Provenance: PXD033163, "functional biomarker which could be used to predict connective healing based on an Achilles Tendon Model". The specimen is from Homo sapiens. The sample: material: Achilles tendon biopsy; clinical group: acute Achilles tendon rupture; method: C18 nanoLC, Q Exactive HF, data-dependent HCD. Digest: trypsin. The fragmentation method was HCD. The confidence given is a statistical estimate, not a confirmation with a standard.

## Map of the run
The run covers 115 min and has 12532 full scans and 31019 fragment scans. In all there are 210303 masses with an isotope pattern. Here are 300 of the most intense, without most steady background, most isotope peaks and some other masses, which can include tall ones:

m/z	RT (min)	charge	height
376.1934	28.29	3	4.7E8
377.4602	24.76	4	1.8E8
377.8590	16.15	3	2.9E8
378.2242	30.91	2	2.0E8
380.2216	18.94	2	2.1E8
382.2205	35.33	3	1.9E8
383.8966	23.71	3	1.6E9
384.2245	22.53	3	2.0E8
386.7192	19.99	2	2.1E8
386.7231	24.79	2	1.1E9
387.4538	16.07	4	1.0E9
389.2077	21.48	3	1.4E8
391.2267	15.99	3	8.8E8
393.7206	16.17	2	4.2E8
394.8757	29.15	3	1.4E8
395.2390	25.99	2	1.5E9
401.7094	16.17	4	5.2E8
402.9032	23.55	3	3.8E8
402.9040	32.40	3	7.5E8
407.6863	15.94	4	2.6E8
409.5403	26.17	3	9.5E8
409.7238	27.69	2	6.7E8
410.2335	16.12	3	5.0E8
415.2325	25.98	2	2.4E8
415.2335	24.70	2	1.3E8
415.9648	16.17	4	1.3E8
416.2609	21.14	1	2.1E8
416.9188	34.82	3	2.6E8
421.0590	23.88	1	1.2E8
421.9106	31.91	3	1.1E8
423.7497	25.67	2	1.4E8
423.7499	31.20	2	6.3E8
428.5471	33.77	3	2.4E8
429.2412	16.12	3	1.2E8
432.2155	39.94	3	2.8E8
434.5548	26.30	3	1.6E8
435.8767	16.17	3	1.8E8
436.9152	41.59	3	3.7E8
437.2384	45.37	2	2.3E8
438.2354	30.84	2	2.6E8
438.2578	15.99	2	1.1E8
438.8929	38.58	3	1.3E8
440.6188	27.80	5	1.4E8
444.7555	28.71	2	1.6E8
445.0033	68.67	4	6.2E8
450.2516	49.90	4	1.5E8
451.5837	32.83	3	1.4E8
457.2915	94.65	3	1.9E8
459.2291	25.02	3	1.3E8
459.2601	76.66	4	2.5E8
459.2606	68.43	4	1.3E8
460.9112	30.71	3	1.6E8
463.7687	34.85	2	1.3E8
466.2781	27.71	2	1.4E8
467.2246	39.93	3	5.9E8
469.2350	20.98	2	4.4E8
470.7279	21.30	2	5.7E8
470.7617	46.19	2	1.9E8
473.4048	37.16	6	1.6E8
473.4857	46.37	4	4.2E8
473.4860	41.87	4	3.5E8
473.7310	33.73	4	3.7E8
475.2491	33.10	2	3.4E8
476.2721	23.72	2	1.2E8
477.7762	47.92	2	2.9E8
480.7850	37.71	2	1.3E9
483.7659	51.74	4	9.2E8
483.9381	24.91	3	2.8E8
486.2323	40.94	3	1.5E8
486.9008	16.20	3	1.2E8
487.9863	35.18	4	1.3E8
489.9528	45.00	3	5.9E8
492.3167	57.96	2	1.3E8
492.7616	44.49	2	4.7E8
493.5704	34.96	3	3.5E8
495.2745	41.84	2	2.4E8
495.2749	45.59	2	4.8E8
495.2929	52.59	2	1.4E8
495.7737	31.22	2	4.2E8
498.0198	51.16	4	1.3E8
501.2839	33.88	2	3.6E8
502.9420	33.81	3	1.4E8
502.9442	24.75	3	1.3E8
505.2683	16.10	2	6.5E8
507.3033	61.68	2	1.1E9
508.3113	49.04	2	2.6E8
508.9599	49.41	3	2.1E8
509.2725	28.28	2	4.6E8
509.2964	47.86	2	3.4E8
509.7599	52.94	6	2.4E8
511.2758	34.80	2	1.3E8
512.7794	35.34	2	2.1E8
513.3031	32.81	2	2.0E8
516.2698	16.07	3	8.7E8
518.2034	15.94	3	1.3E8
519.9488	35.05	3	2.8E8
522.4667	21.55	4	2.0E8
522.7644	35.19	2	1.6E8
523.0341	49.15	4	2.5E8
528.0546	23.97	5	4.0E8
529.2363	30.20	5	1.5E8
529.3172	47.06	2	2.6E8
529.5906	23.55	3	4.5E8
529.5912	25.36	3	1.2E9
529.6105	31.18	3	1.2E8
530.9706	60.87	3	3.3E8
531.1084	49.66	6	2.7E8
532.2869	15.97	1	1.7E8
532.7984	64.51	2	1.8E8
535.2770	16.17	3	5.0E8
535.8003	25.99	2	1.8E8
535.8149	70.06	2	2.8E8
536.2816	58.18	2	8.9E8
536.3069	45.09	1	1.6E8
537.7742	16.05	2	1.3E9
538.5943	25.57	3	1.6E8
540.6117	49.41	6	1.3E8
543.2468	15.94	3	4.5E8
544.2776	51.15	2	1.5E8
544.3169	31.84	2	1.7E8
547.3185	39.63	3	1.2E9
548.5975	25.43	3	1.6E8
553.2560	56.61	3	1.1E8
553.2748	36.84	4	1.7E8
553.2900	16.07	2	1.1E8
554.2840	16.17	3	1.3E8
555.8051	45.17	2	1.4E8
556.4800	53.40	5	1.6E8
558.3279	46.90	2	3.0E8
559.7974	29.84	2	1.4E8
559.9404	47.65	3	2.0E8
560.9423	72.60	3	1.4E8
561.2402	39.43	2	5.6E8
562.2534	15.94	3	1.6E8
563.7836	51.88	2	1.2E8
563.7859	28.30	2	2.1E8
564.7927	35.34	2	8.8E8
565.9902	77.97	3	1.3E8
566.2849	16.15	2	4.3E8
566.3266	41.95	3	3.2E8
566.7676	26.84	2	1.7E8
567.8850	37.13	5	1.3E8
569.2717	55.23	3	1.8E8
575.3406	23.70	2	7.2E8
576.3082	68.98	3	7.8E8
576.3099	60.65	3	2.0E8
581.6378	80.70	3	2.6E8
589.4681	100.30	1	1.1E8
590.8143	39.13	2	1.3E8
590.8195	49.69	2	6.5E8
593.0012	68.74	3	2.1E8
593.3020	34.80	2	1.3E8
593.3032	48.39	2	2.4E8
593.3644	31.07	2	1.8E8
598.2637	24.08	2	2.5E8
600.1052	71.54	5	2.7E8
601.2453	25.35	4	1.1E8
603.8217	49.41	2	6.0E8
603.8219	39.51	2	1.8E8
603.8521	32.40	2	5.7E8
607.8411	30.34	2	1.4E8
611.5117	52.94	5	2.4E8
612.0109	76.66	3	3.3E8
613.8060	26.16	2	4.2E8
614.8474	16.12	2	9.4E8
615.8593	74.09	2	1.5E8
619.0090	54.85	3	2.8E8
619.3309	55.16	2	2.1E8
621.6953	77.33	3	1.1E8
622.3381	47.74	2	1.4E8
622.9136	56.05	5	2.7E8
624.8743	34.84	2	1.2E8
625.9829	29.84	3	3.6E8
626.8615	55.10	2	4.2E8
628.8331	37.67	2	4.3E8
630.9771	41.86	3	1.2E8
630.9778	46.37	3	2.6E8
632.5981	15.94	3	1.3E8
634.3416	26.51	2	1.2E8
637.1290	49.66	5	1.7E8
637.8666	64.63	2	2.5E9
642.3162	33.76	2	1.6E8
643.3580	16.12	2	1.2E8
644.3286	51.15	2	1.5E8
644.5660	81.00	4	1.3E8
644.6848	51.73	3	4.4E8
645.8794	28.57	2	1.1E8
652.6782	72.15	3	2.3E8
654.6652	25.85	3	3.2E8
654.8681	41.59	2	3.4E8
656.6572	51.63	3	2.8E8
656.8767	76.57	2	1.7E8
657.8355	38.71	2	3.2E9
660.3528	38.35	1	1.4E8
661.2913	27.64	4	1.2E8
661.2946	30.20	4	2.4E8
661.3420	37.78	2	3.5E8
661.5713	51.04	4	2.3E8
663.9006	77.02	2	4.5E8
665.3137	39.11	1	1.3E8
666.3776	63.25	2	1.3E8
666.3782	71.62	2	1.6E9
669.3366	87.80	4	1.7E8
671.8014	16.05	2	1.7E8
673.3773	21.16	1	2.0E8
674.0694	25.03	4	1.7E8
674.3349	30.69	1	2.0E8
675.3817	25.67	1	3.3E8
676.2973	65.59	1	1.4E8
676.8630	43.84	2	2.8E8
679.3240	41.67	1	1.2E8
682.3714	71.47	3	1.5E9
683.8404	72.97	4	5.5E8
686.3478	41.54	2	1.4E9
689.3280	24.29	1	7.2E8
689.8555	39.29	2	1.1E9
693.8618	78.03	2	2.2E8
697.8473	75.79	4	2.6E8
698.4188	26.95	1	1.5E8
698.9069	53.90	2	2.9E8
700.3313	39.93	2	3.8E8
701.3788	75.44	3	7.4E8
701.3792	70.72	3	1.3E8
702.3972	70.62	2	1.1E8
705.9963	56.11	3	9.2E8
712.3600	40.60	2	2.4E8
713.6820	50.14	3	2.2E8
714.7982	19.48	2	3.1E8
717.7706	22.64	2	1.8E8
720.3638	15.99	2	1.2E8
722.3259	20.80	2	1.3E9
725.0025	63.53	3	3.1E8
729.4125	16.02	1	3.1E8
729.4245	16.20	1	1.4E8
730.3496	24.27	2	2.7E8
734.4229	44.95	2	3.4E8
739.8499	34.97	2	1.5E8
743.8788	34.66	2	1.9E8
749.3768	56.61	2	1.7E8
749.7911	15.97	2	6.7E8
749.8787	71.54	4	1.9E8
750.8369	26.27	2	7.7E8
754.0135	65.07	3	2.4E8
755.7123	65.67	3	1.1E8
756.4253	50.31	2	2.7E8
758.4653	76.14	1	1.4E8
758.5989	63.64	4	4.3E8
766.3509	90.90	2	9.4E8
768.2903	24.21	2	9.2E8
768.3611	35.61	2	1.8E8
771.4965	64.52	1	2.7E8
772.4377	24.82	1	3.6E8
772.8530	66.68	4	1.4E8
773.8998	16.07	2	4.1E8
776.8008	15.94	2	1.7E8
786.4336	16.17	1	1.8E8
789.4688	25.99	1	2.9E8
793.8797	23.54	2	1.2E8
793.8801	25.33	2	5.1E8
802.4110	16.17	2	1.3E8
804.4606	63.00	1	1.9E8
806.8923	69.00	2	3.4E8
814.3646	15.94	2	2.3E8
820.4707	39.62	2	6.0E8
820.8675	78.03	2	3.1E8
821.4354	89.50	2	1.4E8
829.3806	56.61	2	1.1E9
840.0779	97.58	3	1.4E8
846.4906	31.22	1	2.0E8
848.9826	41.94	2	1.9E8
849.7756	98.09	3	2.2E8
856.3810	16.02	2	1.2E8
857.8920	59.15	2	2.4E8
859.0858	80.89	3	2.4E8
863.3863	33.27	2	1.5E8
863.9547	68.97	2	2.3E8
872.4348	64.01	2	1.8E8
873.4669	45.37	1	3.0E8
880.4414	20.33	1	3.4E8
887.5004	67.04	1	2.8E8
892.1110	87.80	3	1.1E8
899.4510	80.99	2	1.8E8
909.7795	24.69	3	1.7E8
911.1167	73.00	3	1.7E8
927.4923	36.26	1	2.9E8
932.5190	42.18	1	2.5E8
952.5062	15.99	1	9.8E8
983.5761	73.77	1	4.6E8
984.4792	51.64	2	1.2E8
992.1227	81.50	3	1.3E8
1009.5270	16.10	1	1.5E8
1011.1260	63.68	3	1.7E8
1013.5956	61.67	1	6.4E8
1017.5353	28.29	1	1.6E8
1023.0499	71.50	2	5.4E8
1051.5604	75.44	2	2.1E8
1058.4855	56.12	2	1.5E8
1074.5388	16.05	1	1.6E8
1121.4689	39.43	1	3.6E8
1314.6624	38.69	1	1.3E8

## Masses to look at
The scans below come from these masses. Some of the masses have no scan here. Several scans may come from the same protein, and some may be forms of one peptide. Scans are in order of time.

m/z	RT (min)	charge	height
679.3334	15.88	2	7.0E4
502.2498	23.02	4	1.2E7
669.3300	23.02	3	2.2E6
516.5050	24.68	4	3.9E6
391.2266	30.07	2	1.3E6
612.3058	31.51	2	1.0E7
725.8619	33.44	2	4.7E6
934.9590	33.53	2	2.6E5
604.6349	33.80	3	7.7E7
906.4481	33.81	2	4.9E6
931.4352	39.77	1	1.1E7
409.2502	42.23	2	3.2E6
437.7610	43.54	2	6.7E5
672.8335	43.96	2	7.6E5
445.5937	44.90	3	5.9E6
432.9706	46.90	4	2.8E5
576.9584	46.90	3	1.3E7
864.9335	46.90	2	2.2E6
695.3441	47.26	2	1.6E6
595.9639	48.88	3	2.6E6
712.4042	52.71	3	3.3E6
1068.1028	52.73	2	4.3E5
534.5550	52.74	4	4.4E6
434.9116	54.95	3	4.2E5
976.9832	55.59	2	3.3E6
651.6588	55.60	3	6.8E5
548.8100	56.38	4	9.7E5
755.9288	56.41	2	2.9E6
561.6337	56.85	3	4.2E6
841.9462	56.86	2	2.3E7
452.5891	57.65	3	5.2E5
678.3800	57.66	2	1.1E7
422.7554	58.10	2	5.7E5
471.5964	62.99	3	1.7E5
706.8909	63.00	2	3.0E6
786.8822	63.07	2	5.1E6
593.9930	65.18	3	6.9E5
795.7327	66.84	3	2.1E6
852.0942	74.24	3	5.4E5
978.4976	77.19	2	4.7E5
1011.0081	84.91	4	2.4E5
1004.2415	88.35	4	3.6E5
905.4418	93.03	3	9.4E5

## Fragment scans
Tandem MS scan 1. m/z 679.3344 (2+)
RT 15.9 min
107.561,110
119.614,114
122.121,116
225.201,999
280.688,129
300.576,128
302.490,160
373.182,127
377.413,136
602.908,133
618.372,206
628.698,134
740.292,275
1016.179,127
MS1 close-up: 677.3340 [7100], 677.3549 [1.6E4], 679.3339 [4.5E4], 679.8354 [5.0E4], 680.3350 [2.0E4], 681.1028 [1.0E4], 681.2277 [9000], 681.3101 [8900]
First choice: RTDHDDPAFKR
Posterior probability: 60%
Lower-ranked matches: nothing close
From: Cartilage intermediate layer protein 2 (CILP2, Q8IUL8), if the peptide is right
Assigned peaks:
618.372: y5
373.182: b3
740.292: b6

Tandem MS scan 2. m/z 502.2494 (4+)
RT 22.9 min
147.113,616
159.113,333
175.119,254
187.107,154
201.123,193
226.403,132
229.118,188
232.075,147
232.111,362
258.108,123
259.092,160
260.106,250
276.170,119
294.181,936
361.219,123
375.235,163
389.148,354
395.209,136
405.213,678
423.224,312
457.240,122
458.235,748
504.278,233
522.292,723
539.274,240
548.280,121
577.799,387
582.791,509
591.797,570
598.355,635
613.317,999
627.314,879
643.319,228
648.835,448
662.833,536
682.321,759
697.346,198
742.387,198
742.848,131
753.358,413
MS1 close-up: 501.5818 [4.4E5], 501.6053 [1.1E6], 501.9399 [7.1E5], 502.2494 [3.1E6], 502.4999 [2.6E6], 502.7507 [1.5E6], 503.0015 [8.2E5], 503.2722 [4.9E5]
First choice: SVRDPERPGTSAAC(cam)VEFK
Posterior probability: 99%
Lower-ranked matches: nothing close
From: Cartilage intermediate layer protein 2 (CILP2, Q8IUL8)
Assigned peaks:
147.113: y1
294.181: y2
423.224: y3
522.292: y4
682.321: y5
753.358: y6
187.107: b2
458.235: b4
548.280: b10^2
591.797: b11^2
627.314: b12^2
662.833: b13^2
742.848: b14^2
276.170: y2-H2O
405.213: y3-H2O
504.278: y4-H2O
539.274: b10-H2O^2
582.791: b11-H2O^2
159.113: a2
201.123: internal-VE-CO
229.118: internal-VE
232.075: internal-AC(cam)
232.111: internal-C(cam)V-CO
260.106: internal-C(cam)V
389.148: internal-C(cam)VE

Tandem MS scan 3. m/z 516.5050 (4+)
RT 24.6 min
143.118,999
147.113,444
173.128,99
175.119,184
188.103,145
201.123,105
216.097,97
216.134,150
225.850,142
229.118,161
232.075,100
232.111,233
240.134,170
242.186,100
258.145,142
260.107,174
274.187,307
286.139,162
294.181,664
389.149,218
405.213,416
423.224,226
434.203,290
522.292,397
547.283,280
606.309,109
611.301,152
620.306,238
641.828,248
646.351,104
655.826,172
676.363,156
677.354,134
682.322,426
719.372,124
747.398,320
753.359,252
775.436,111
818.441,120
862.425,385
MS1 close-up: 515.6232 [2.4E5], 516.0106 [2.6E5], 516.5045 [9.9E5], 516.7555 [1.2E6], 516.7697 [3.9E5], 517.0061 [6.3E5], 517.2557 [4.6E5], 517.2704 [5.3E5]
First choice: (cam)-SVRDPERPGTSAAC(cam)VEFK
Posterior probability: 30%
Lower-ranked matches: nothing close
From: Cartilage intermediate layer protein 2 (CILP2, Q8IUL8), if the peptide is right
Assigned peaks:
147.113: y1
294.181: y2
423.224: y3
522.292: y4
682.322: y5
753.359: y6
620.306: b11^2
655.826: b12^2
405.213: y3-H2O
611.301: b11-H2O^2
216.134: a2
389.149: internal-C(cam)VE

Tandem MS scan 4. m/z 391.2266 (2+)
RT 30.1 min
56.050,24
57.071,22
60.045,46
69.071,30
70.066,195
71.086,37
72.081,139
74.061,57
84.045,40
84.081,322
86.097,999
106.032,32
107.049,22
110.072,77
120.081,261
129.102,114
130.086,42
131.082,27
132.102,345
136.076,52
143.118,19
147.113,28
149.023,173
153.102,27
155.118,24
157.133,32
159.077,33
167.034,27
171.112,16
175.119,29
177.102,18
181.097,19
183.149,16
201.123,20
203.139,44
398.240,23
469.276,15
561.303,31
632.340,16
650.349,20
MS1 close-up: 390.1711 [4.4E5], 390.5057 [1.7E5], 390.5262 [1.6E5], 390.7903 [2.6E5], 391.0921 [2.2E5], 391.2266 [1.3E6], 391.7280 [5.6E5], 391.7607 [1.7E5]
First choice: unknown

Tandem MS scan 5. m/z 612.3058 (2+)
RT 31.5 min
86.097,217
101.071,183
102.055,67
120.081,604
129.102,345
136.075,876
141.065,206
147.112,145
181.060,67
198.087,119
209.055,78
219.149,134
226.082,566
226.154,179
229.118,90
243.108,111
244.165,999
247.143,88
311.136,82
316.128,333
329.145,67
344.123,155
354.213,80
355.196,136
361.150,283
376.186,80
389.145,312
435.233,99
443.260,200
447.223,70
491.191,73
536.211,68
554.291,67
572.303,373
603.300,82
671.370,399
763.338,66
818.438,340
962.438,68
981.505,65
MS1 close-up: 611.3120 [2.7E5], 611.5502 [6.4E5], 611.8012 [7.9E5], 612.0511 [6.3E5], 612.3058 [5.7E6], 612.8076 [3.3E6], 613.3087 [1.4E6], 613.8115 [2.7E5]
First choice: (cam)-QGYFVEAQPK
Posterior probability: 40%
Lower-ranked matches: nothing close
From: Serum amyloid P-component (APCS, P02743), if the peptide is right
Assigned peaks:
147.112: y1
244.165: y2
443.260: y4
572.303: y5
671.370: y6
818.438: y7
981.505: y8
243.108: b2
129.102: y1-H2O
226.154: y2-H2O
354.213: y3-H2O
355.196: y3-NH3
554.291: y5-H2O
226.082: b2-NH3
389.145: b3-NH3
536.211: b4-NH3
763.338: b6-H2O
962.438: b8-H2O
603.300: prec-H2O^2
219.149: internal-FV-CO
229.118: internal-VE
247.143: internal-FV
311.136: internal-YF
329.145: internal-EAQ
376.186: internal-FVE
447.223: internal-FVEA
101.071: immonium Q
102.055: immonium E
120.081: immonium F
136.075: immonium Y

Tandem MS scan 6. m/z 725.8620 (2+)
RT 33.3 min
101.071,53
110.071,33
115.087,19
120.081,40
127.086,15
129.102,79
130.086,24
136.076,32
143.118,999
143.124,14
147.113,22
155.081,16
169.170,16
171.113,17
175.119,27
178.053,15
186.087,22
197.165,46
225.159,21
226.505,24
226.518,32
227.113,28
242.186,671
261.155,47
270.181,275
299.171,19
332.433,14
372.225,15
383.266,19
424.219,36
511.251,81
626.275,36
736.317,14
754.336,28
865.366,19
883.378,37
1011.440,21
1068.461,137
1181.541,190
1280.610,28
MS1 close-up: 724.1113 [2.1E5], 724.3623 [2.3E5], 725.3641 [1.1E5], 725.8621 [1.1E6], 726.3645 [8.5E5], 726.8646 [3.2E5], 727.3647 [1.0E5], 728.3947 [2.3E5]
First choice: (cam)-IVLGQEQDSYGGK
Posterior probability: 85%
Lower-ranked matches: nothing close
From: Serum amyloid P-component (APCS, P02743)
Assigned peaks:
147.113: y1
261.155: y3
424.219: y4
511.251: y5
626.275: y6
754.336: y7
883.378: y8
1011.440: y9
1068.461: y10
1181.541: y11
1280.610: y12
171.113: b1
270.181: b2
383.266: b3
129.102: y1-H2O
130.086: y1-NH3
865.366: y8-H2O
143.118: a1
242.186: a2
186.087: internal-GQ
299.171: internal-LGQ
101.071: immonium Q
136.076: immonium Y

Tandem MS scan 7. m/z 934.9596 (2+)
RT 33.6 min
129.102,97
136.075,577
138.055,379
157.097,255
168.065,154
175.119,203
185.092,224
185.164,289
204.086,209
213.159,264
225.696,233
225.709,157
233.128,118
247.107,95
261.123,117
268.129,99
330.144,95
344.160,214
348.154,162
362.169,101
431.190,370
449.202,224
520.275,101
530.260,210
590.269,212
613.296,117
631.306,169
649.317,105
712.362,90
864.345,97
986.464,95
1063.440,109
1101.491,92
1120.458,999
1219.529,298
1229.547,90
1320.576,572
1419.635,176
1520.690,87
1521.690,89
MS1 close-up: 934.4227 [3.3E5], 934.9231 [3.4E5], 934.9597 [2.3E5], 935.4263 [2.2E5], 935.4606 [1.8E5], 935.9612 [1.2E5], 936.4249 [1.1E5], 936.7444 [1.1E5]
First choice: IVLGQEQDSYGGK(cam)FDR
Posterior probability: 20%
Lower-ranked matches: IVLGQEQDSYGGKFD(cam)R - 15%
The doubt is over which residue is modified.
From: Serum amyloid P-component (APCS, P02743), if the peptide is right
Assigned peaks under the best match:
175.119: y1
986.464: y8
1101.491: y9
1229.547: y10
213.159: b2
185.164: a2
136.075: immonium Y

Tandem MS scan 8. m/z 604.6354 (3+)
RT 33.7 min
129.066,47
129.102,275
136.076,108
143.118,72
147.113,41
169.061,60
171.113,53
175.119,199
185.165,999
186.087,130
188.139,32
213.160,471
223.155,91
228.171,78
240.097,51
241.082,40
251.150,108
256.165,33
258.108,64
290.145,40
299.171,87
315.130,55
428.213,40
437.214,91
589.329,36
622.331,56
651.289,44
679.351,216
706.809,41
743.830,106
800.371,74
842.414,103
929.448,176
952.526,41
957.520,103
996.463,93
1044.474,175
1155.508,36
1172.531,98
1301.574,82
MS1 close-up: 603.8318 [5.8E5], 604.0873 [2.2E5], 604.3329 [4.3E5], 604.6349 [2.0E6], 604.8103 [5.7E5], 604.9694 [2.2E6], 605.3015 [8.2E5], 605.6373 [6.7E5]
First choice: IVLGQEQDSYGGKFDR
Posterior probability: 99%
Lower-ranked matches: nothing close
From: Serum amyloid P-component (APCS, P02743)
Assigned peaks:
175.119: y1
290.145: y2
437.214: y3
622.331: y5
679.351: y6
842.414: y7
929.448: y8
1044.474: y9
1172.531: y10
1301.574: y11
651.289: y11^2
743.830: y13^2
800.371: y14^2
213.160: b2
1155.508: y10-NH3
706.809: y12-NH3^2
185.165: a2
143.118: internal-LG-CO
171.113: internal-LG
186.087: internal-GQ
240.097: internal-QE-H2O
258.108: internal-QE
299.171: internal-LGQ
315.130: internal-GQE
428.213: internal-LGQE
136.076: immonium Y

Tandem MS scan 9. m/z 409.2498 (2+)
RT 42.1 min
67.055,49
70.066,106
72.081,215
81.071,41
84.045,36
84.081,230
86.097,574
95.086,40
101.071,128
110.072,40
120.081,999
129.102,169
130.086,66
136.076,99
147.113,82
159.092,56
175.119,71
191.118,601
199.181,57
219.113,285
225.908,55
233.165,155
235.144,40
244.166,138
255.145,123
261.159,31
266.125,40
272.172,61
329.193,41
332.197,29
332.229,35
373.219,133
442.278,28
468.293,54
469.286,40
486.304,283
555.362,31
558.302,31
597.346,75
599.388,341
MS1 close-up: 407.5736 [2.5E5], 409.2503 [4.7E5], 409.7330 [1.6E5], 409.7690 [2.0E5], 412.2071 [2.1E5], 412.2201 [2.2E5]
First choice: AFLLTPR
Posterior probability: 98%
Lower-ranked matches: nothing close
From: Apolipoprotein M (APOM, O95445)
Assigned peaks:
175.119: y1
272.172: y2
373.219: y3
486.304: y4
599.388: y5
219.113: b2
332.197: b3
255.145: y2-NH3
468.293: y4-H2O
235.144: y4-NH3^2
191.118: a2
233.165: internal-FL-CO
261.159: internal-FL
70.066: immonium P
86.097: immonium L/I
120.081: immonium F

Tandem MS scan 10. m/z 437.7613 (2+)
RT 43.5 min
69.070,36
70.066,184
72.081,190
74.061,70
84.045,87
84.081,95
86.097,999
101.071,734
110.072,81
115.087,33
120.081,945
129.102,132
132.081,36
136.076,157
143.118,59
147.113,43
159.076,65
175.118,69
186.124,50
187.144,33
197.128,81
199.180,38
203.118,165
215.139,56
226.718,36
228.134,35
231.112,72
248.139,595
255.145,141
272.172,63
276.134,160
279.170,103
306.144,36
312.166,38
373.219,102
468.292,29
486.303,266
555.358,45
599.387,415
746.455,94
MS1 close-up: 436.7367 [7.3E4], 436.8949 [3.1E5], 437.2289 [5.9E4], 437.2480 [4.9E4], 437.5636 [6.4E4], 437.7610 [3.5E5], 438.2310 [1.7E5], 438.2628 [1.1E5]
Compared with scan 9, the neutral mass is about 57.02 Da heavier. Recurring here: scan 9's y1, y2, y3, y4 and y5. Moved by the same mass: scan 9's b2 to 276.134.
First choice: (cam)-AFLLTPR
Posterior probability: 85%
Lower-ranked matches: nothing close
From: Apolipoprotein M (APOM, O95445)
Assigned peaks:
175.118: y1
272.172: y2
373.219: y3
486.303: y4
599.387: y5
746.455: y6
276.134: b2
255.145: y2-NH3
468.292: y4-H2O
101.071: a1
248.139: a2
187.144: internal-LT-CO
197.128: internal-LT-H2O
215.139: internal-LT
70.066: immonium P
74.061: immonium T
86.097: immonium L/I
120.081: immonium F

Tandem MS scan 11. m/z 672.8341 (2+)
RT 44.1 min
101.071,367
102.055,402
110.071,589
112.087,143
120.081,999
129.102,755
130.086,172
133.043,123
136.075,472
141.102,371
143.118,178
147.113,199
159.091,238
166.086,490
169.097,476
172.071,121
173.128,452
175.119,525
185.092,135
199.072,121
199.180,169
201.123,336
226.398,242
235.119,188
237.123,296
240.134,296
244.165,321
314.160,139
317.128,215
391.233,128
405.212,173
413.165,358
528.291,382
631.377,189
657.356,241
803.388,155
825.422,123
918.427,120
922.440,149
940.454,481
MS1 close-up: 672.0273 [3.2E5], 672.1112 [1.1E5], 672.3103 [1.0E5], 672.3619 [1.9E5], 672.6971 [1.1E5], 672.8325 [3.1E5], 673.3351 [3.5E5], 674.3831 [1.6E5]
First choice: HPPPVPAEDPAAF
Posterior probability: 99%
Lower-ranked matches: nothing close
From: Cartilage intermediate layer protein 2 (CILP2, Q8IUL8)
Assigned peaks:
166.086: y1
237.123: y2
405.212: y4
235.119: b2
528.291: b5
825.422: b8
940.454: b9
314.160: b3-H2O
922.440: b9-H2O
240.134: internal-PAA
391.233: internal-PPPV
413.165: internal-PAED
102.055: immonium E
110.071: immonium H
120.081: immonium F

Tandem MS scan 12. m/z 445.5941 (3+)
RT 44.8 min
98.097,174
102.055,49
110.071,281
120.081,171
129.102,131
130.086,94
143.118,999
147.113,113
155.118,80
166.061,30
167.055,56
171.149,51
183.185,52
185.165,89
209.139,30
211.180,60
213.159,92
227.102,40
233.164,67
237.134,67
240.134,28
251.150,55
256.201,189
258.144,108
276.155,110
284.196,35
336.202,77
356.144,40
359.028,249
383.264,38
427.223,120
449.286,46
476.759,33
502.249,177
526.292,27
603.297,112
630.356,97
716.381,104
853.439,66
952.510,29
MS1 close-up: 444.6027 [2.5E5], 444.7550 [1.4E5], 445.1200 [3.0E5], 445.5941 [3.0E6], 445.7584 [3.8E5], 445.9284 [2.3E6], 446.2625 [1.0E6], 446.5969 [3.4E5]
First choice: IVSHLLVAEPEK
Posterior probability: 90%
Lower-ranked matches: nothing close
From: Estrogen-related receptor gamma (ESRRG, P62508)
Assigned peaks:
147.113: y1
276.155: y2
502.249: y4
213.159: b2
129.102: y1-H2O
130.086: y1-NH3
258.144: y2-H2O
185.165: a2
284.196: internal-LVA
356.144: internal-EPE
102.055: immonium E
110.071: immonium H

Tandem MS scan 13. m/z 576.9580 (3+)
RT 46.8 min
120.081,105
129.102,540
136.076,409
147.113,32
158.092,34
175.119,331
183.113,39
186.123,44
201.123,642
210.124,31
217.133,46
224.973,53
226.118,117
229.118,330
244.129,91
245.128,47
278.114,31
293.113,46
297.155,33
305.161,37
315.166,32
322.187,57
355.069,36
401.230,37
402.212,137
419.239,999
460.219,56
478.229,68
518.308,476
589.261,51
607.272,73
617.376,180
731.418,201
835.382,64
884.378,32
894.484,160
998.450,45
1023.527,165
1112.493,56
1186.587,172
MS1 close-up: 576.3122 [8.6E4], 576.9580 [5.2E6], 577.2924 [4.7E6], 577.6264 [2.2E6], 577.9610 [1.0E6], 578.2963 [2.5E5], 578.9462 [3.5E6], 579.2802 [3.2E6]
First choice: VEADKYEYNVVPFR
Posterior probability: 99%
Lower-ranked matches: nothing close
From: Cartilage intermediate layer protein 2 (CILP2, Q8IUL8)
Assigned peaks:
175.119: y1
322.187: y2
419.239: y3
210.124: y3^2
518.308: y4
617.376: y5
731.418: y6
894.484: y7
1023.527: y8
1186.587: y9
229.118: b2
835.382: b7
998.450: b8
1112.493: b9
158.092: y1-NH3
305.161: y2-NH3
401.230: y3-H2O
402.212: y3-NH3
201.123: a2
217.133: internal-PF-CO
244.129: internal-DK
245.128: internal-PF
278.114: internal-YN
293.113: internal-YE
315.166: internal-ADK
478.229: internal-ADKY
120.081: immonium F
136.076: immonium Y

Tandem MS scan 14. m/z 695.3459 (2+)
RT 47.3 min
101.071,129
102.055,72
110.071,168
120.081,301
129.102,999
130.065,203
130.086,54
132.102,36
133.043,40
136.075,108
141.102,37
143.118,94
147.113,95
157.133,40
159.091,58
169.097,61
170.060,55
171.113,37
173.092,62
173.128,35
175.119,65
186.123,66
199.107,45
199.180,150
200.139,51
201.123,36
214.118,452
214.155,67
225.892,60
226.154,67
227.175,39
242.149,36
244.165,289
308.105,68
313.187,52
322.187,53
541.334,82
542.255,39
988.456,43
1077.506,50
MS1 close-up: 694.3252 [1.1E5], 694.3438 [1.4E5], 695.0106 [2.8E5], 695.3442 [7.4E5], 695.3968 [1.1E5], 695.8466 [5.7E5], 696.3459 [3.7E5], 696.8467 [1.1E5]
First choice: (cam)-VGVNDFC(cam)PTVPK
Posterior probability: 75%
Lower-ranked matches: nothing close
From: Asporin (ASPN, Q9BXN1), if the peptide is right
Assigned peaks:
147.113: y1
244.165: y2
541.334: y5
1077.506: y9
214.118: b2
313.187: b3
542.255: b5
130.086: y1-NH3
226.154: y2-H2O
129.102: a1
186.123: a2
171.113: internal-PT-CO
173.128: internal-TV-CO
199.107: internal-PT
201.123: internal-TV
308.105: internal-FC(cam)
120.081: immonium F
133.043: immonium C(cam)

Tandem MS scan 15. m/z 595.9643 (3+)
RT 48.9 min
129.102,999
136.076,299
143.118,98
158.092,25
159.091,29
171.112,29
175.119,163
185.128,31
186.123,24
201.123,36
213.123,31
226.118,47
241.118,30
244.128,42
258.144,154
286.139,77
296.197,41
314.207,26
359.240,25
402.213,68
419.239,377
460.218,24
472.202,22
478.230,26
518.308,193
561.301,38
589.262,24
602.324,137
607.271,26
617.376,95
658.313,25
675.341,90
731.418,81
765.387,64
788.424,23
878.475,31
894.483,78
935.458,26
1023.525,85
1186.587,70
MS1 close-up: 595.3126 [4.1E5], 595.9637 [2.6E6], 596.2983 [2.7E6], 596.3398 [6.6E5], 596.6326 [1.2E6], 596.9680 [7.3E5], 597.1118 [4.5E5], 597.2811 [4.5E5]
Against scan 13, the neutral mass is about 57.02 Da heavier. Shared peaks include that scan's y1, y3, y4, y5, y6, y7, y8 and y9. Moved by the same mass: scan 13's b2 to 286.139.
First choice: (cam)-VEADKYEYNVVPFR
Posterior probability: 70%
Lower-ranked matches: nothing close
From: Cartilage intermediate layer protein 2 (CILP2, Q8IUL8), if the peptide is right
Assigned peaks:
175.119: y1
419.239: y3
518.308: y4
617.376: y5
731.418: y6
894.483: y7
1023.525: y8
1186.587: y9
286.139: b2
472.202: b4
158.092: y1-NH3
402.213: y3-NH3
129.102: a1
258.144: a2
244.128: internal-DK
296.197: internal-VVP
478.230: internal-ADKY
136.076: immonium Y

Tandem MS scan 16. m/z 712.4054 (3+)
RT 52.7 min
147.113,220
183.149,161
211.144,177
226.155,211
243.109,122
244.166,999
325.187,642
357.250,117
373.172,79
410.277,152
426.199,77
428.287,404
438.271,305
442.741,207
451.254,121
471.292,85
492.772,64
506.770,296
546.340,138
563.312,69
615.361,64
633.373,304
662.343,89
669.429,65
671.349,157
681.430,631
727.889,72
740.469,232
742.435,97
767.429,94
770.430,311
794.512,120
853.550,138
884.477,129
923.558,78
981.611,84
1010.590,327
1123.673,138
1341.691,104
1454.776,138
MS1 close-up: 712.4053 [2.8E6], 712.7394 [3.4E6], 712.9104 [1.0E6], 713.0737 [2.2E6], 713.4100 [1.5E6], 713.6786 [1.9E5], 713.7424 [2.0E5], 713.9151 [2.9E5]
First choice: RLYLSHNQLSEIPLNLPK
Posterior probability: 99%
Lower-ranked matches: nothing close
From: Asporin (ASPN, Q9BXN1)
Assigned peaks:
147.113: y1
244.166: y2
357.250: y3
471.292: y4
681.430: y6
794.512: y7
923.558: y8
1010.590: y9
1123.673: y10
546.340: b4
633.373: b5
770.430: b6
884.477: b7
442.741: b7^2
506.770: b8^2
563.312: b9^2
1341.691: b11
671.349: b11^2
1454.776: b12
727.889: b12^2
226.155: y2-H2O
615.361: b5-H2O
662.343: b11-H2O^2
742.435: a6
183.149: internal-IP-CO
211.144: internal-IP
243.109: internal-NQ
325.187: internal-PLN
438.271: internal-IPLN
Apparently also in the isolation window: GDVTAQIALQPALK/2 at m/z 712.91, with b4 373.172, y4 428.287, y6 669.429, y7 740.469, y8 853.550, y9 981.611

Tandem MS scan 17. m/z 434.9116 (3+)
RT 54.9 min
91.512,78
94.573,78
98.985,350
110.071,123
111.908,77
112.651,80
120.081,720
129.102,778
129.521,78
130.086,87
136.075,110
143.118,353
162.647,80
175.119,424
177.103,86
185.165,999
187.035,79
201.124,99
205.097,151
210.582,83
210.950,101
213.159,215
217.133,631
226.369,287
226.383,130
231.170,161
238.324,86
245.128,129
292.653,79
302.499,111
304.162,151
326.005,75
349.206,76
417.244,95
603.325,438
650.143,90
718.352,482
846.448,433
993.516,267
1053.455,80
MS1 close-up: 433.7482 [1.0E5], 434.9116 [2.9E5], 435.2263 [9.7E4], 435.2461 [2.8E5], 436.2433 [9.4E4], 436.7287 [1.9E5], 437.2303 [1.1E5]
First choice: VLPFKDWIER
Posterior probability: 99%
Lower-ranked matches: nothing close
From: Inactive serine protease PAMR1 (PAMR1, Q6UXH9)
Assigned peaks:
175.119: y1
304.162: y2
417.244: y3
603.325: y4
718.352: y5
846.448: y6
993.516: y7
213.159: b2
185.165: a2
217.133: internal-PF-CO
245.128: internal-PF
120.081: immonium F

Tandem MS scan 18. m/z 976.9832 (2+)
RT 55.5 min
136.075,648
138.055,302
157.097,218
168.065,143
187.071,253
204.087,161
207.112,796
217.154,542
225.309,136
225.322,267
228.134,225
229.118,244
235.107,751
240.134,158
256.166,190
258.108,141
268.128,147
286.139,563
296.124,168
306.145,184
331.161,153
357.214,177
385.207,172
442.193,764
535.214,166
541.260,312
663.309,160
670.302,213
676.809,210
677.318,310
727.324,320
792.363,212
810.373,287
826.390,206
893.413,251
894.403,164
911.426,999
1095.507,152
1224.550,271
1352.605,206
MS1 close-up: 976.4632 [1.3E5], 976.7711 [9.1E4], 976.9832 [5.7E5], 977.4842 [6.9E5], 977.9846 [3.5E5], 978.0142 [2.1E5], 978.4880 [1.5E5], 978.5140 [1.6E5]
First choice: AYANDKFTPSEQVEGVVV
Posterior probability: 99%
Lower-ranked matches: nothing close
From: Cartilage intermediate layer protein 2 (CILP2, Q8IUL8)
Assigned peaks:
217.154: y2
235.107: b2
306.145: b3
535.214: b5
663.309: b6
810.373: b7
911.426: b8
1095.507: b10
1224.550: b11
1352.605: b12
676.809: b12^2
792.363: b7-H2O
893.413: b8-H2O
894.403: b8-NH3
207.112: a2
157.097: internal-GV
187.071: internal-EG
228.134: internal-QV
229.118: internal-VE
256.166: internal-GVV
258.108: internal-EQ
268.128: internal-TPS-H2O
286.139: internal-TPS
385.207: internal-VEGV
442.193: internal-PSEQ
541.260: internal-PSEQV
670.302: internal-PSEQVE
136.075: immonium Y

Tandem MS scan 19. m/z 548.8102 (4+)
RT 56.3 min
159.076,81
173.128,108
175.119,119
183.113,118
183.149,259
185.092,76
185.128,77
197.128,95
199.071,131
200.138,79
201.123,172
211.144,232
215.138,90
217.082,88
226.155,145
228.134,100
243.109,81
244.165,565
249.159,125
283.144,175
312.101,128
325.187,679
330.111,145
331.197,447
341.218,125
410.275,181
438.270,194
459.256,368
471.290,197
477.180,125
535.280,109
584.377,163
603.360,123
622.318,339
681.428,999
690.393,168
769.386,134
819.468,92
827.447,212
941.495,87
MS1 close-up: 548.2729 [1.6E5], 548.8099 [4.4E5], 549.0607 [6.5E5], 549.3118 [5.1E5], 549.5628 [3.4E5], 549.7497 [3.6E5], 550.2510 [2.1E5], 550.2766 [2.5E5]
Compared with scan 16, the neutral mass is about 57.02 Da heavier. The peaks in common include scan 16's y2, y4 and y6. Shifted by that mass, divided by the ion's charge: that scan's b4 to 603.360, b5 to 690.393, b6 to 827.447, b7 to 941.495, b8^2 to 535.280.
First choice: (cam)-RLYLSHNQLSEIPLNLPK
Posterior probability: 70%
Lower-ranked matches: nothing close
From: Asporin (ASPN, Q9BXN1), if the peptide is right
Assigned peaks:
244.165: y2
471.290: y4
584.377: y5
681.428: y6
341.218: y6^2
603.360: b4
690.393: b5
827.447: b6
941.495: b7
535.280: b8^2
226.155: y2-H2O
325.187: internal-PLN
438.270: internal-IPLN

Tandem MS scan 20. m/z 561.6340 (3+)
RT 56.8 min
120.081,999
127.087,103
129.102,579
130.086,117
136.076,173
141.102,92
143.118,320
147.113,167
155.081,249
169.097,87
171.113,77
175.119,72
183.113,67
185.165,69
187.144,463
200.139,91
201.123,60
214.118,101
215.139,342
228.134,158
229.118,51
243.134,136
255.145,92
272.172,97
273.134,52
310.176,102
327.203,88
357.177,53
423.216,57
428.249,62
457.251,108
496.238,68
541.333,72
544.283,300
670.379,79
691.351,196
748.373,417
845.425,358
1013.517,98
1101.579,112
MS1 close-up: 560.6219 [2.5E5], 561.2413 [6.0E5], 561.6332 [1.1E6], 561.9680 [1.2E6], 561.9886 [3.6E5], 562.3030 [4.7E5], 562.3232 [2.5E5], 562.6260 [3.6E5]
First choice: TLVNLEPAPGFSANPR
Posterior probability: 99%
Lower-ranked matches: nothing close
From: Cartilage intermediate layer protein 2 (CILP2, Q8IUL8)
Assigned peaks:
175.119: y1
272.172: y2
457.251: y4
544.283: y5
691.351: y6
748.373: y7
845.425: y8
423.216: y8^2
1013.517: y10
215.139: b2
428.249: b4
541.333: b5
670.379: b6
255.145: y2-NH3
187.144: a2
127.087: internal-PG-CO
141.102: internal-PA-CO
155.081: internal-PG
169.097: internal-PA
200.139: internal-NL-CO
214.118: internal-VN
228.134: internal-NL
243.134: internal-LE
327.203: internal-LVN
357.177: internal-NLE
120.081: immonium F

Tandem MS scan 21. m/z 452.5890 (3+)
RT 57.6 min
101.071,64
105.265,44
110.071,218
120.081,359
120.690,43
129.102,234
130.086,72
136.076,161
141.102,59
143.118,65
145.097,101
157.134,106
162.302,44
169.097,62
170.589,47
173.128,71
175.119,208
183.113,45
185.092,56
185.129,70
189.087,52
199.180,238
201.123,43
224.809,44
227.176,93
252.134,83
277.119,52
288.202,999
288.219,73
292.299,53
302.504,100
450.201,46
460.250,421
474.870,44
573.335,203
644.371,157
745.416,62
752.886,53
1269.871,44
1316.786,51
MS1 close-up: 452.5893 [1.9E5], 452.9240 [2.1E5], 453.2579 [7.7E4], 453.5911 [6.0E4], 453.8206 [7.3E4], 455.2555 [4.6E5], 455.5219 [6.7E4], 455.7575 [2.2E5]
First choice: LLESPATALGDIR
Posterior probability: 99%
Lower-ranked matches: nothing close
From: Cartilage intermediate layer protein 2 (CILP2, Q8IUL8)
Assigned peaks:
175.119: y1
288.202: y2
460.250: y4
573.335: y5
644.371: y6
745.416: y7
227.176: b2
199.180: a2
141.102: internal-PA-CO
157.134: internal-AL-CO
169.097: internal-PA
185.092: internal-SP
185.129: internal-AL

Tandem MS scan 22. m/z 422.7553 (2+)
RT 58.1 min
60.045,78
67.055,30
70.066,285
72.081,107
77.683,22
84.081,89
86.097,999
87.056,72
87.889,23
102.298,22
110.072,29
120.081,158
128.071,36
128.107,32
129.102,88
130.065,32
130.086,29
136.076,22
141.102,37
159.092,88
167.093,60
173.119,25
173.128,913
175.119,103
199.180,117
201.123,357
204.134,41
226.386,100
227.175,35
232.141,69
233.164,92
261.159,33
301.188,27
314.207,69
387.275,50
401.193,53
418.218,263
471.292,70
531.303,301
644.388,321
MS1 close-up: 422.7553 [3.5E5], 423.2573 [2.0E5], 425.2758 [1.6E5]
First choice: SLLLWGR
Posterior probability: 98%
Lower-ranked matches: nothing close
From: Haptoglobin-related protein (HPR, P00739)
Assigned peaks:
175.119: y1
232.141: y2
418.218: y3
531.303: y4
644.388: y5
201.123: b2
314.207: b3
401.193: y3-NH3
60.045: a1
173.128: a2
199.180: internal-LL-CO
227.175: internal-LL
86.097: immonium L/I
159.092: immonium W

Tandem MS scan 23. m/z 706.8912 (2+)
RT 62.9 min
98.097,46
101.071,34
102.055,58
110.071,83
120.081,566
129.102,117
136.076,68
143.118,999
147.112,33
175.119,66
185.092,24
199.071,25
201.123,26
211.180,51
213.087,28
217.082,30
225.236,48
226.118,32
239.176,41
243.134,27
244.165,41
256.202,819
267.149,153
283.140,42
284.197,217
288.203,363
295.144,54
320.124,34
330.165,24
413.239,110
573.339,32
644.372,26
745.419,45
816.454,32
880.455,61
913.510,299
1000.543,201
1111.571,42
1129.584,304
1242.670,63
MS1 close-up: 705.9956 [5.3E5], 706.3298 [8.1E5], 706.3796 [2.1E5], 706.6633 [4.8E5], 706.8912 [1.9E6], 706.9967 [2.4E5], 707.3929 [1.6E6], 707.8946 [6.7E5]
Compared with scan 21, the neutral mass is about 57.02 Da heavier. Shared peaks include that scan's y1, y2, y5, y6 and y7. Shifted by that mass: scan 21's b2 to 284.197.
First choice: (cam)-LLESPATALGDIR
Posterior probability: 85%
Lower-ranked matches: nothing close
From: Cartilage intermediate layer protein 2 (CILP2, Q8IUL8)
Assigned peaks:
175.119: y1
288.203: y2
573.339: y5
644.372: y6
745.419: y7
816.454: y8
913.510: y9
1000.543: y10
1129.584: y11
1242.670: y12
284.197: b2
413.239: b3
1111.571: y11-H2O
143.118: a1
256.202: a2
185.092: internal-SP
199.071: internal-ES-H2O
217.082: internal-ES
243.134: internal-LE
330.165: internal-LES
102.055: immonium E

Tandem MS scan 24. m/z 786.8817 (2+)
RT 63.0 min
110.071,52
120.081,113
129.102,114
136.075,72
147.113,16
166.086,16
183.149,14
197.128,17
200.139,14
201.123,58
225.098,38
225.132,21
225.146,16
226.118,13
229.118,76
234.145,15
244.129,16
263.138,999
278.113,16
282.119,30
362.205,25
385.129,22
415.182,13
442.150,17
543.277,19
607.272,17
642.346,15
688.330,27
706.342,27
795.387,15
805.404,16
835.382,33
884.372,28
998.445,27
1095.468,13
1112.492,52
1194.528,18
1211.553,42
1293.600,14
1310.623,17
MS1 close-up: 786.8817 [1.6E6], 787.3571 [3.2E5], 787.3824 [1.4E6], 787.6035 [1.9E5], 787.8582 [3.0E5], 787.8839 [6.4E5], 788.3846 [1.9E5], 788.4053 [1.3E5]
Compared with scan 13, the neutral mass is about 156.10 Da lighter. Recurring here: scan 13's b2, b7, b8 and b9. Shifted by that mass: scan 13's y2 to 166.086 (y1 here), y3 to 263.138 (y2 here), y4 to 362.205 (y3 here).
First choice: VEADKYEYNVVPF
Posterior probability: 99%
Lower-ranked matches: nothing close
From: Cartilage intermediate layer protein 2 (CILP2, Q8IUL8)
Assigned peaks:
166.086: y1
263.138: y2
362.205: y3
229.118: b2
415.182: b4
543.277: b5
706.342: b6
835.382: b7
998.445: b8
1112.492: b9
1211.553: b10
1310.623: b11
688.330: b6-H2O
1095.468: b9-NH3
1194.528: b10-NH3
1293.600: b11-NH3
201.123: a2
197.128: internal-VP
244.129: internal-DK
278.113: internal-YN
120.081: immonium F
136.075: immonium Y

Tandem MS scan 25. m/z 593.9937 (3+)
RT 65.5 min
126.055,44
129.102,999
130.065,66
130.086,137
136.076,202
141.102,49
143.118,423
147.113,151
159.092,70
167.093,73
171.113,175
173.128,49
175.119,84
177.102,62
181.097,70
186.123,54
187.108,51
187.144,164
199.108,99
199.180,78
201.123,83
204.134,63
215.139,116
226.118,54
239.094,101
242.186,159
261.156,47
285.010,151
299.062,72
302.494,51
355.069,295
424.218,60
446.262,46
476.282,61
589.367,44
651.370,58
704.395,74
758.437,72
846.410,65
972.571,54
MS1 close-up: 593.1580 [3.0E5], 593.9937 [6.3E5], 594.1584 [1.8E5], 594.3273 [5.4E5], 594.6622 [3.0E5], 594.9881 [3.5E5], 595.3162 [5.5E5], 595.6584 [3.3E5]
First choice: GLPPTLLELH(cam)LDYNK
Posterior probability: 30%
Lower-ranked matches: GLPPTLLELHLD(cam)YNK - 5%
The doubt is over which residue is modified.
From: Asporin (ASPN, Q9BXN1), if the peptide is right
Assigned peaks under the best match:
147.113: y1
261.156: y2
424.218: y3
846.410: y6
171.113: b2
129.102: y1-H2O
130.086: y1-NH3
143.118: a2
651.370: internal-PPTLLE
136.076: immonium Y

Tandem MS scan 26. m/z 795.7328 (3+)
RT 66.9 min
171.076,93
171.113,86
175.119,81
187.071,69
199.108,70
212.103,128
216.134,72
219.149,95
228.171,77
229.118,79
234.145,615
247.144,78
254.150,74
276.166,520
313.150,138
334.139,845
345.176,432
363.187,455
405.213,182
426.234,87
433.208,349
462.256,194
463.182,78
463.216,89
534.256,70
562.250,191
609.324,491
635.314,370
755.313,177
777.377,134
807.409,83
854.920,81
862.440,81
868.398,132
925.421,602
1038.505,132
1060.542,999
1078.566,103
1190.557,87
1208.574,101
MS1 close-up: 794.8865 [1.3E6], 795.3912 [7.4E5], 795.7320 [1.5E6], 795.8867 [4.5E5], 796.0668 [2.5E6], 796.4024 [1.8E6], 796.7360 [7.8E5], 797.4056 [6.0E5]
First choice: VVH(cam)C(cam)SDLGLTSVPTNIPFDTR
Posterior probability: 20%
Lower-ranked matches: (cam)-VVHC(cam)SDLGLTSVPTNIPFDTR - 10%
The doubt is over which residue is modified.
From: Asporin (ASPN, Q9BXN1), if the peptide is right
Assigned peaks under the best match:
175.119: y1
276.166: y2
635.314: y5
862.440: y7
1060.542: y9
755.313: b6
868.398: b7
925.421: b8
463.216: b8^2
1038.505: b9
1208.574: b11-H2O
313.150: internal-PTN
426.234: internal-PTNI

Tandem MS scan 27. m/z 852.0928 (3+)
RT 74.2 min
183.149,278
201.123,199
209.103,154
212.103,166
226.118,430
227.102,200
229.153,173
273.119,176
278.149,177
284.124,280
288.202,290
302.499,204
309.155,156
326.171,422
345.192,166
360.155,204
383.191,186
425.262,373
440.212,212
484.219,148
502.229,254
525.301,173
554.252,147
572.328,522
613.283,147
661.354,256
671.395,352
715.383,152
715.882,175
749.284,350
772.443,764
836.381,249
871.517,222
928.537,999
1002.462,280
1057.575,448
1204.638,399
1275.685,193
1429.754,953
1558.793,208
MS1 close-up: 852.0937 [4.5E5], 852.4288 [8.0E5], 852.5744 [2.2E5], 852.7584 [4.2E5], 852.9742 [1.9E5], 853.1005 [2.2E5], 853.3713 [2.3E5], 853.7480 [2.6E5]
First choice: SANPLDNNGIEPGAFEGVTVFHIR
Posterior probability: 99%
Lower-ranked matches: nothing close
From: Asporin (ASPN, Q9BXN1)
Assigned peaks:
288.202: y2
425.262: y3
572.328: y4
671.395: y5
772.443: y6
871.517: y7
928.537: y8
1057.575: y9
1204.638: y10
1275.685: y11
1429.754: y13
715.383: y13^2
1558.793: y14
273.119: b3
201.123: internal-VT
212.103: internal-NP
226.118: internal-PGA
227.102: internal-EP
284.124: internal-EPG
326.171: internal-PLD
440.212: internal-NPLD
502.229: internal-PGAFE
554.252: internal-PLDNN
715.882: y13^2+i

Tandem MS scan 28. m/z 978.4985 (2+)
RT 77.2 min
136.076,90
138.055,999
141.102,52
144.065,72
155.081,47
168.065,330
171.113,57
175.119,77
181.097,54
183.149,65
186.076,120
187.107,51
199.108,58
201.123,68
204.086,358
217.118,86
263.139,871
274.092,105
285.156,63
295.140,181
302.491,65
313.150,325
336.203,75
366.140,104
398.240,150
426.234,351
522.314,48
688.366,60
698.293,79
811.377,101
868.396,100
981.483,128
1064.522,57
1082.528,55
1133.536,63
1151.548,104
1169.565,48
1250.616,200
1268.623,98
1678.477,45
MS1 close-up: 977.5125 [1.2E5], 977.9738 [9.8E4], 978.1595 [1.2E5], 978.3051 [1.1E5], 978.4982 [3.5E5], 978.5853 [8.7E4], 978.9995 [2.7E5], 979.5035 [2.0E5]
First choice: VVHC(cam)SDLGLTSVPTNIPF
Posterior probability: 99%
Lower-ranked matches: nothing close
From: Asporin (ASPN, Q9BXN1)
Assigned peaks:
263.139: y2
688.366: y6
336.203: b3
698.293: b6
811.377: b7
868.396: b8
981.483: b9
1082.528: b10
1169.565: b11
1268.623: b12
1064.522: b10-H2O
1151.548: b11-H2O
1250.616: b12-H2O
295.140: internal-PTN-H2O
313.150: internal-PTN
426.234: internal-PTNI

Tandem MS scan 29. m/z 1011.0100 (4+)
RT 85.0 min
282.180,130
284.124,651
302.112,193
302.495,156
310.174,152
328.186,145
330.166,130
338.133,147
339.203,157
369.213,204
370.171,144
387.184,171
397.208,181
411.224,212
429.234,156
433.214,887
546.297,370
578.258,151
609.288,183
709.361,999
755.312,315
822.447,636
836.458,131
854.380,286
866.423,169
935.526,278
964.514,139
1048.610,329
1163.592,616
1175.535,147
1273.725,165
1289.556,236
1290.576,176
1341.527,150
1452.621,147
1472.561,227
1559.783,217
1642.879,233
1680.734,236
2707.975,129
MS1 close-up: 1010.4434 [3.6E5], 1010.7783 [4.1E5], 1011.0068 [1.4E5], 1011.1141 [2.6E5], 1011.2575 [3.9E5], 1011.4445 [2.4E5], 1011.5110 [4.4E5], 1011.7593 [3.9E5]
First choice: SSQSLLHSN(deam)GYNYLDWYLQKPGQSPQLLIYLGSNR
Posterior probability: 80%
Lower-ranked matches: nothing close
From: Immunoglobulin kappa variable 2D-28 (IGKV2D-28, P01615), if the peptide is right
Assigned peaks:
433.214: y4
546.297: y5
709.361: y6
822.447: y7
935.526: y8
1048.610: y9
1273.725: y11
1642.879: y15
1175.535: b11
1289.556: b12
1452.621: b13
1680.734: b15
302.112: internal-DW
339.203: internal-PQL
370.171: internal-PGQS
578.258: internal-YLDW

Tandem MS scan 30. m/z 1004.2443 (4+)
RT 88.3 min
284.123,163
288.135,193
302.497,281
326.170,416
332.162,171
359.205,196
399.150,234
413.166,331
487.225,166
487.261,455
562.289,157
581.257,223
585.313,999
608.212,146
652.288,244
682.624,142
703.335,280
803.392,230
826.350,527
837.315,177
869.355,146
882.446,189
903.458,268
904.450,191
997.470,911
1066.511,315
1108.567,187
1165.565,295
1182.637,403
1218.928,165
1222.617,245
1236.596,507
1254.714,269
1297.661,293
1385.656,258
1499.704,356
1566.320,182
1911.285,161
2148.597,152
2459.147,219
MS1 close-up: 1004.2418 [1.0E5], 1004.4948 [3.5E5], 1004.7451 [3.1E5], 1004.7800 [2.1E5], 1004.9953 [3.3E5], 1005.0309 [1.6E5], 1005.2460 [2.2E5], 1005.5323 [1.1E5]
First choice: (cam)-HPPPVPAEDPAAFSMLAPLDPLGHNYGVYTVTDQSPR
Posterior probability: 35%
Lower-ranked matches: nothing close
From: Cartilage intermediate layer protein 2 (CILP2, Q8IUL8), if the peptide is right
Assigned peaks:
359.205: y3
487.261: y4
703.335: y6
903.458: y8
1066.511: y9
1222.617: y11
1385.656: y12
1499.704: y13
585.313: b5
882.446: b8
997.470: b9
1165.565: b11
1236.596: b12
284.123: internal-DPA
326.170: internal-PLD
332.162: internal-SML
413.166: internal-PAED
581.257: internal-PAEDPA

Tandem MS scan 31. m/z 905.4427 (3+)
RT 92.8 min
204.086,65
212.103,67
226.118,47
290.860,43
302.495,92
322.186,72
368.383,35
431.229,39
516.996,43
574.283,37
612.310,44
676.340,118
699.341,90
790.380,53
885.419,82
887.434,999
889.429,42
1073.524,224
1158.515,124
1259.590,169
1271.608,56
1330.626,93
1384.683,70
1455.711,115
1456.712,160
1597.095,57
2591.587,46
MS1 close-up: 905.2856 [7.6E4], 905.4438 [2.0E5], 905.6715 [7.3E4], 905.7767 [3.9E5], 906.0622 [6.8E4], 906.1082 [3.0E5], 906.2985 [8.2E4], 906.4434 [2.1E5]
First choice: REGTPASWTGDLLAWWPNPQEFR
Posterior probability: 99%
Lower-ranked matches: nothing close
From: Cartilage intermediate layer protein 2 (CILP2, Q8IUL8)
Assigned peaks:
322.186: y2
226.118: y3^2
676.340: y5
790.380: y6
887.434: y7
1259.590: y9
1330.626: y10
612.310: b6
699.341: b7
885.419: b8
1158.515: b11
1271.608: b12
1384.683: b13
1455.711: b14
212.103: internal-PN
1456.712: b14+i

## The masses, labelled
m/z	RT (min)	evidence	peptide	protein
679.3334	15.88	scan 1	RTDHDDPAFKR (uncertain)	CILP2, if the peptide is right
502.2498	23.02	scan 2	SVRDPERPGTSAAC(cam)VEFK	CILP2
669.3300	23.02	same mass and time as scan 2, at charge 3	SVRDPERPGTSAAC(cam)VEFK	CILP2
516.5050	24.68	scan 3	(cam)-SVRDPERPGTSAAC(cam)VEFK (only a guess)	CILP2, if the peptide is right
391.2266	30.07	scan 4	unknown	-
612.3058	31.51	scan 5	(cam)-QGYFVEAQPK (only a guess)	APCS, if the peptide is right
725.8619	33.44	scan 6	(cam)-IVLGQEQDSYGGK	APCS
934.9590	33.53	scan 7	IVLGQEQDSYGGK(cam)FDR (only a guess)	APCS, if the peptide is right
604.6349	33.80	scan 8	IVLGQEQDSYGGKFDR	APCS
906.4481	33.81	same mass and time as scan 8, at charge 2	IVLGQEQDSYGGKFDR	APCS
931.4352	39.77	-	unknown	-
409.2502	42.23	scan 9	AFLLTPR	APOM
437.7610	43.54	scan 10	(cam)-AFLLTPR	APOM
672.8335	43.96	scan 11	HPPPVPAEDPAAF	CILP2
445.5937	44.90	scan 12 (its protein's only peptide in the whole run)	IVSHLLVAEPEK	ESRRG (rests on one peptide)
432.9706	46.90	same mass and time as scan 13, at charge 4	VEADKYEYNVVPFR	CILP2
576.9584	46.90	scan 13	VEADKYEYNVVPFR	CILP2
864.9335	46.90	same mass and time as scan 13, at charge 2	VEADKYEYNVVPFR	CILP2
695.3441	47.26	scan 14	(cam)-VGVNDFC(cam)PTVPK (uncertain)	ASPN, if the peptide is right
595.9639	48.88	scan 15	(cam)-VEADKYEYNVVPFR (uncertain)	CILP2, if the peptide is right
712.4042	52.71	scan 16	RLYLSHNQLSEIPLNLPK	ASPN
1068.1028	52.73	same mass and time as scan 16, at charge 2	RLYLSHNQLSEIPLNLPK	ASPN
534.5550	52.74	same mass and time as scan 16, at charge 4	RLYLSHNQLSEIPLNLPK	ASPN
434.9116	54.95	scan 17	VLPFKDWIER	PAMR1
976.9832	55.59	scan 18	AYANDKFTPSEQVEGVVV	CILP2
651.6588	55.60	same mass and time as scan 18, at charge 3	AYANDKFTPSEQVEGVVV	CILP2
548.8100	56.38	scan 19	(cam)-RLYLSHNQLSEIPLNLPK (uncertain)	ASPN, if the peptide is right
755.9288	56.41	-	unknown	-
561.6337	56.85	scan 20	TLVNLEPAPGFSANPR	CILP2
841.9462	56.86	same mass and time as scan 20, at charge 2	TLVNLEPAPGFSANPR	CILP2
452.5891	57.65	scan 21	LLESPATALGDIR	CILP2
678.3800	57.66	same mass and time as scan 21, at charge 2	LLESPATALGDIR	CILP2
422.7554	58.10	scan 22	SLLLWGR	HPR
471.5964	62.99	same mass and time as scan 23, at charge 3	(cam)-LLESPATALGDIR	CILP2
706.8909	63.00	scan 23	(cam)-LLESPATALGDIR	CILP2
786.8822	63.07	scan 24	VEADKYEYNVVPF	CILP2
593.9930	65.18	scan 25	GLPPTLLELH(cam)LDYNK (only a guess)	ASPN, if the peptide is right
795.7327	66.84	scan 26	VVH(cam)C(cam)SDLGLTSVPTNIPFDTR (only a guess)	ASPN, if the peptide is right
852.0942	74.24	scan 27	SANPLDNNGIEPGAFEGVTVFHIR	ASPN
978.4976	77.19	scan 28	VVHC(cam)SDLGLTSVPTNIPF	ASPN
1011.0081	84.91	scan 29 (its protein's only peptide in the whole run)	SSQSLLHSN(deam)GYNYLDWYLQKPGQSPQLLIYLGSNR (uncertain)	IGKV2D-28, if the peptide is right (rests on one peptide)
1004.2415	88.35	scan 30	(cam)-HPPPVPAEDPAAFSMLAPLDPLGHNYGVYTVTDQSPR (only a guess)	CILP2, if the peptide is right
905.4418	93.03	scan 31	REGTPASWTGDLLAWWPNPQEFR	CILP2

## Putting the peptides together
- Scans 2, 11, 13, 18, 20, 21, 23, 24 and 31: 8 peptides of Cartilage intermediate layer protein 2 (CILP2, Q8IUL8). These scans cover residues 743-776, 902-937, 977-994, 1034-1046 and 1118-1130 of its 1156 residues. Scans 1, 3, 15 and 30 may belong here too.
- Scans 6 and 8: 2 peptides of Serum amyloid P-component (APCS, P02743). These scans cover residues 150-165 of its 223 residues. Scans 5 and 7 may belong here too.
- Scans 16, 27 and 28: 3 peptides of Asporin (ASPN, Q9BXN1). These scans cover residues 85-102, 154-171 and 203-226 of its 380 residues. Scans 14, 19, 25 and 26 may belong here too.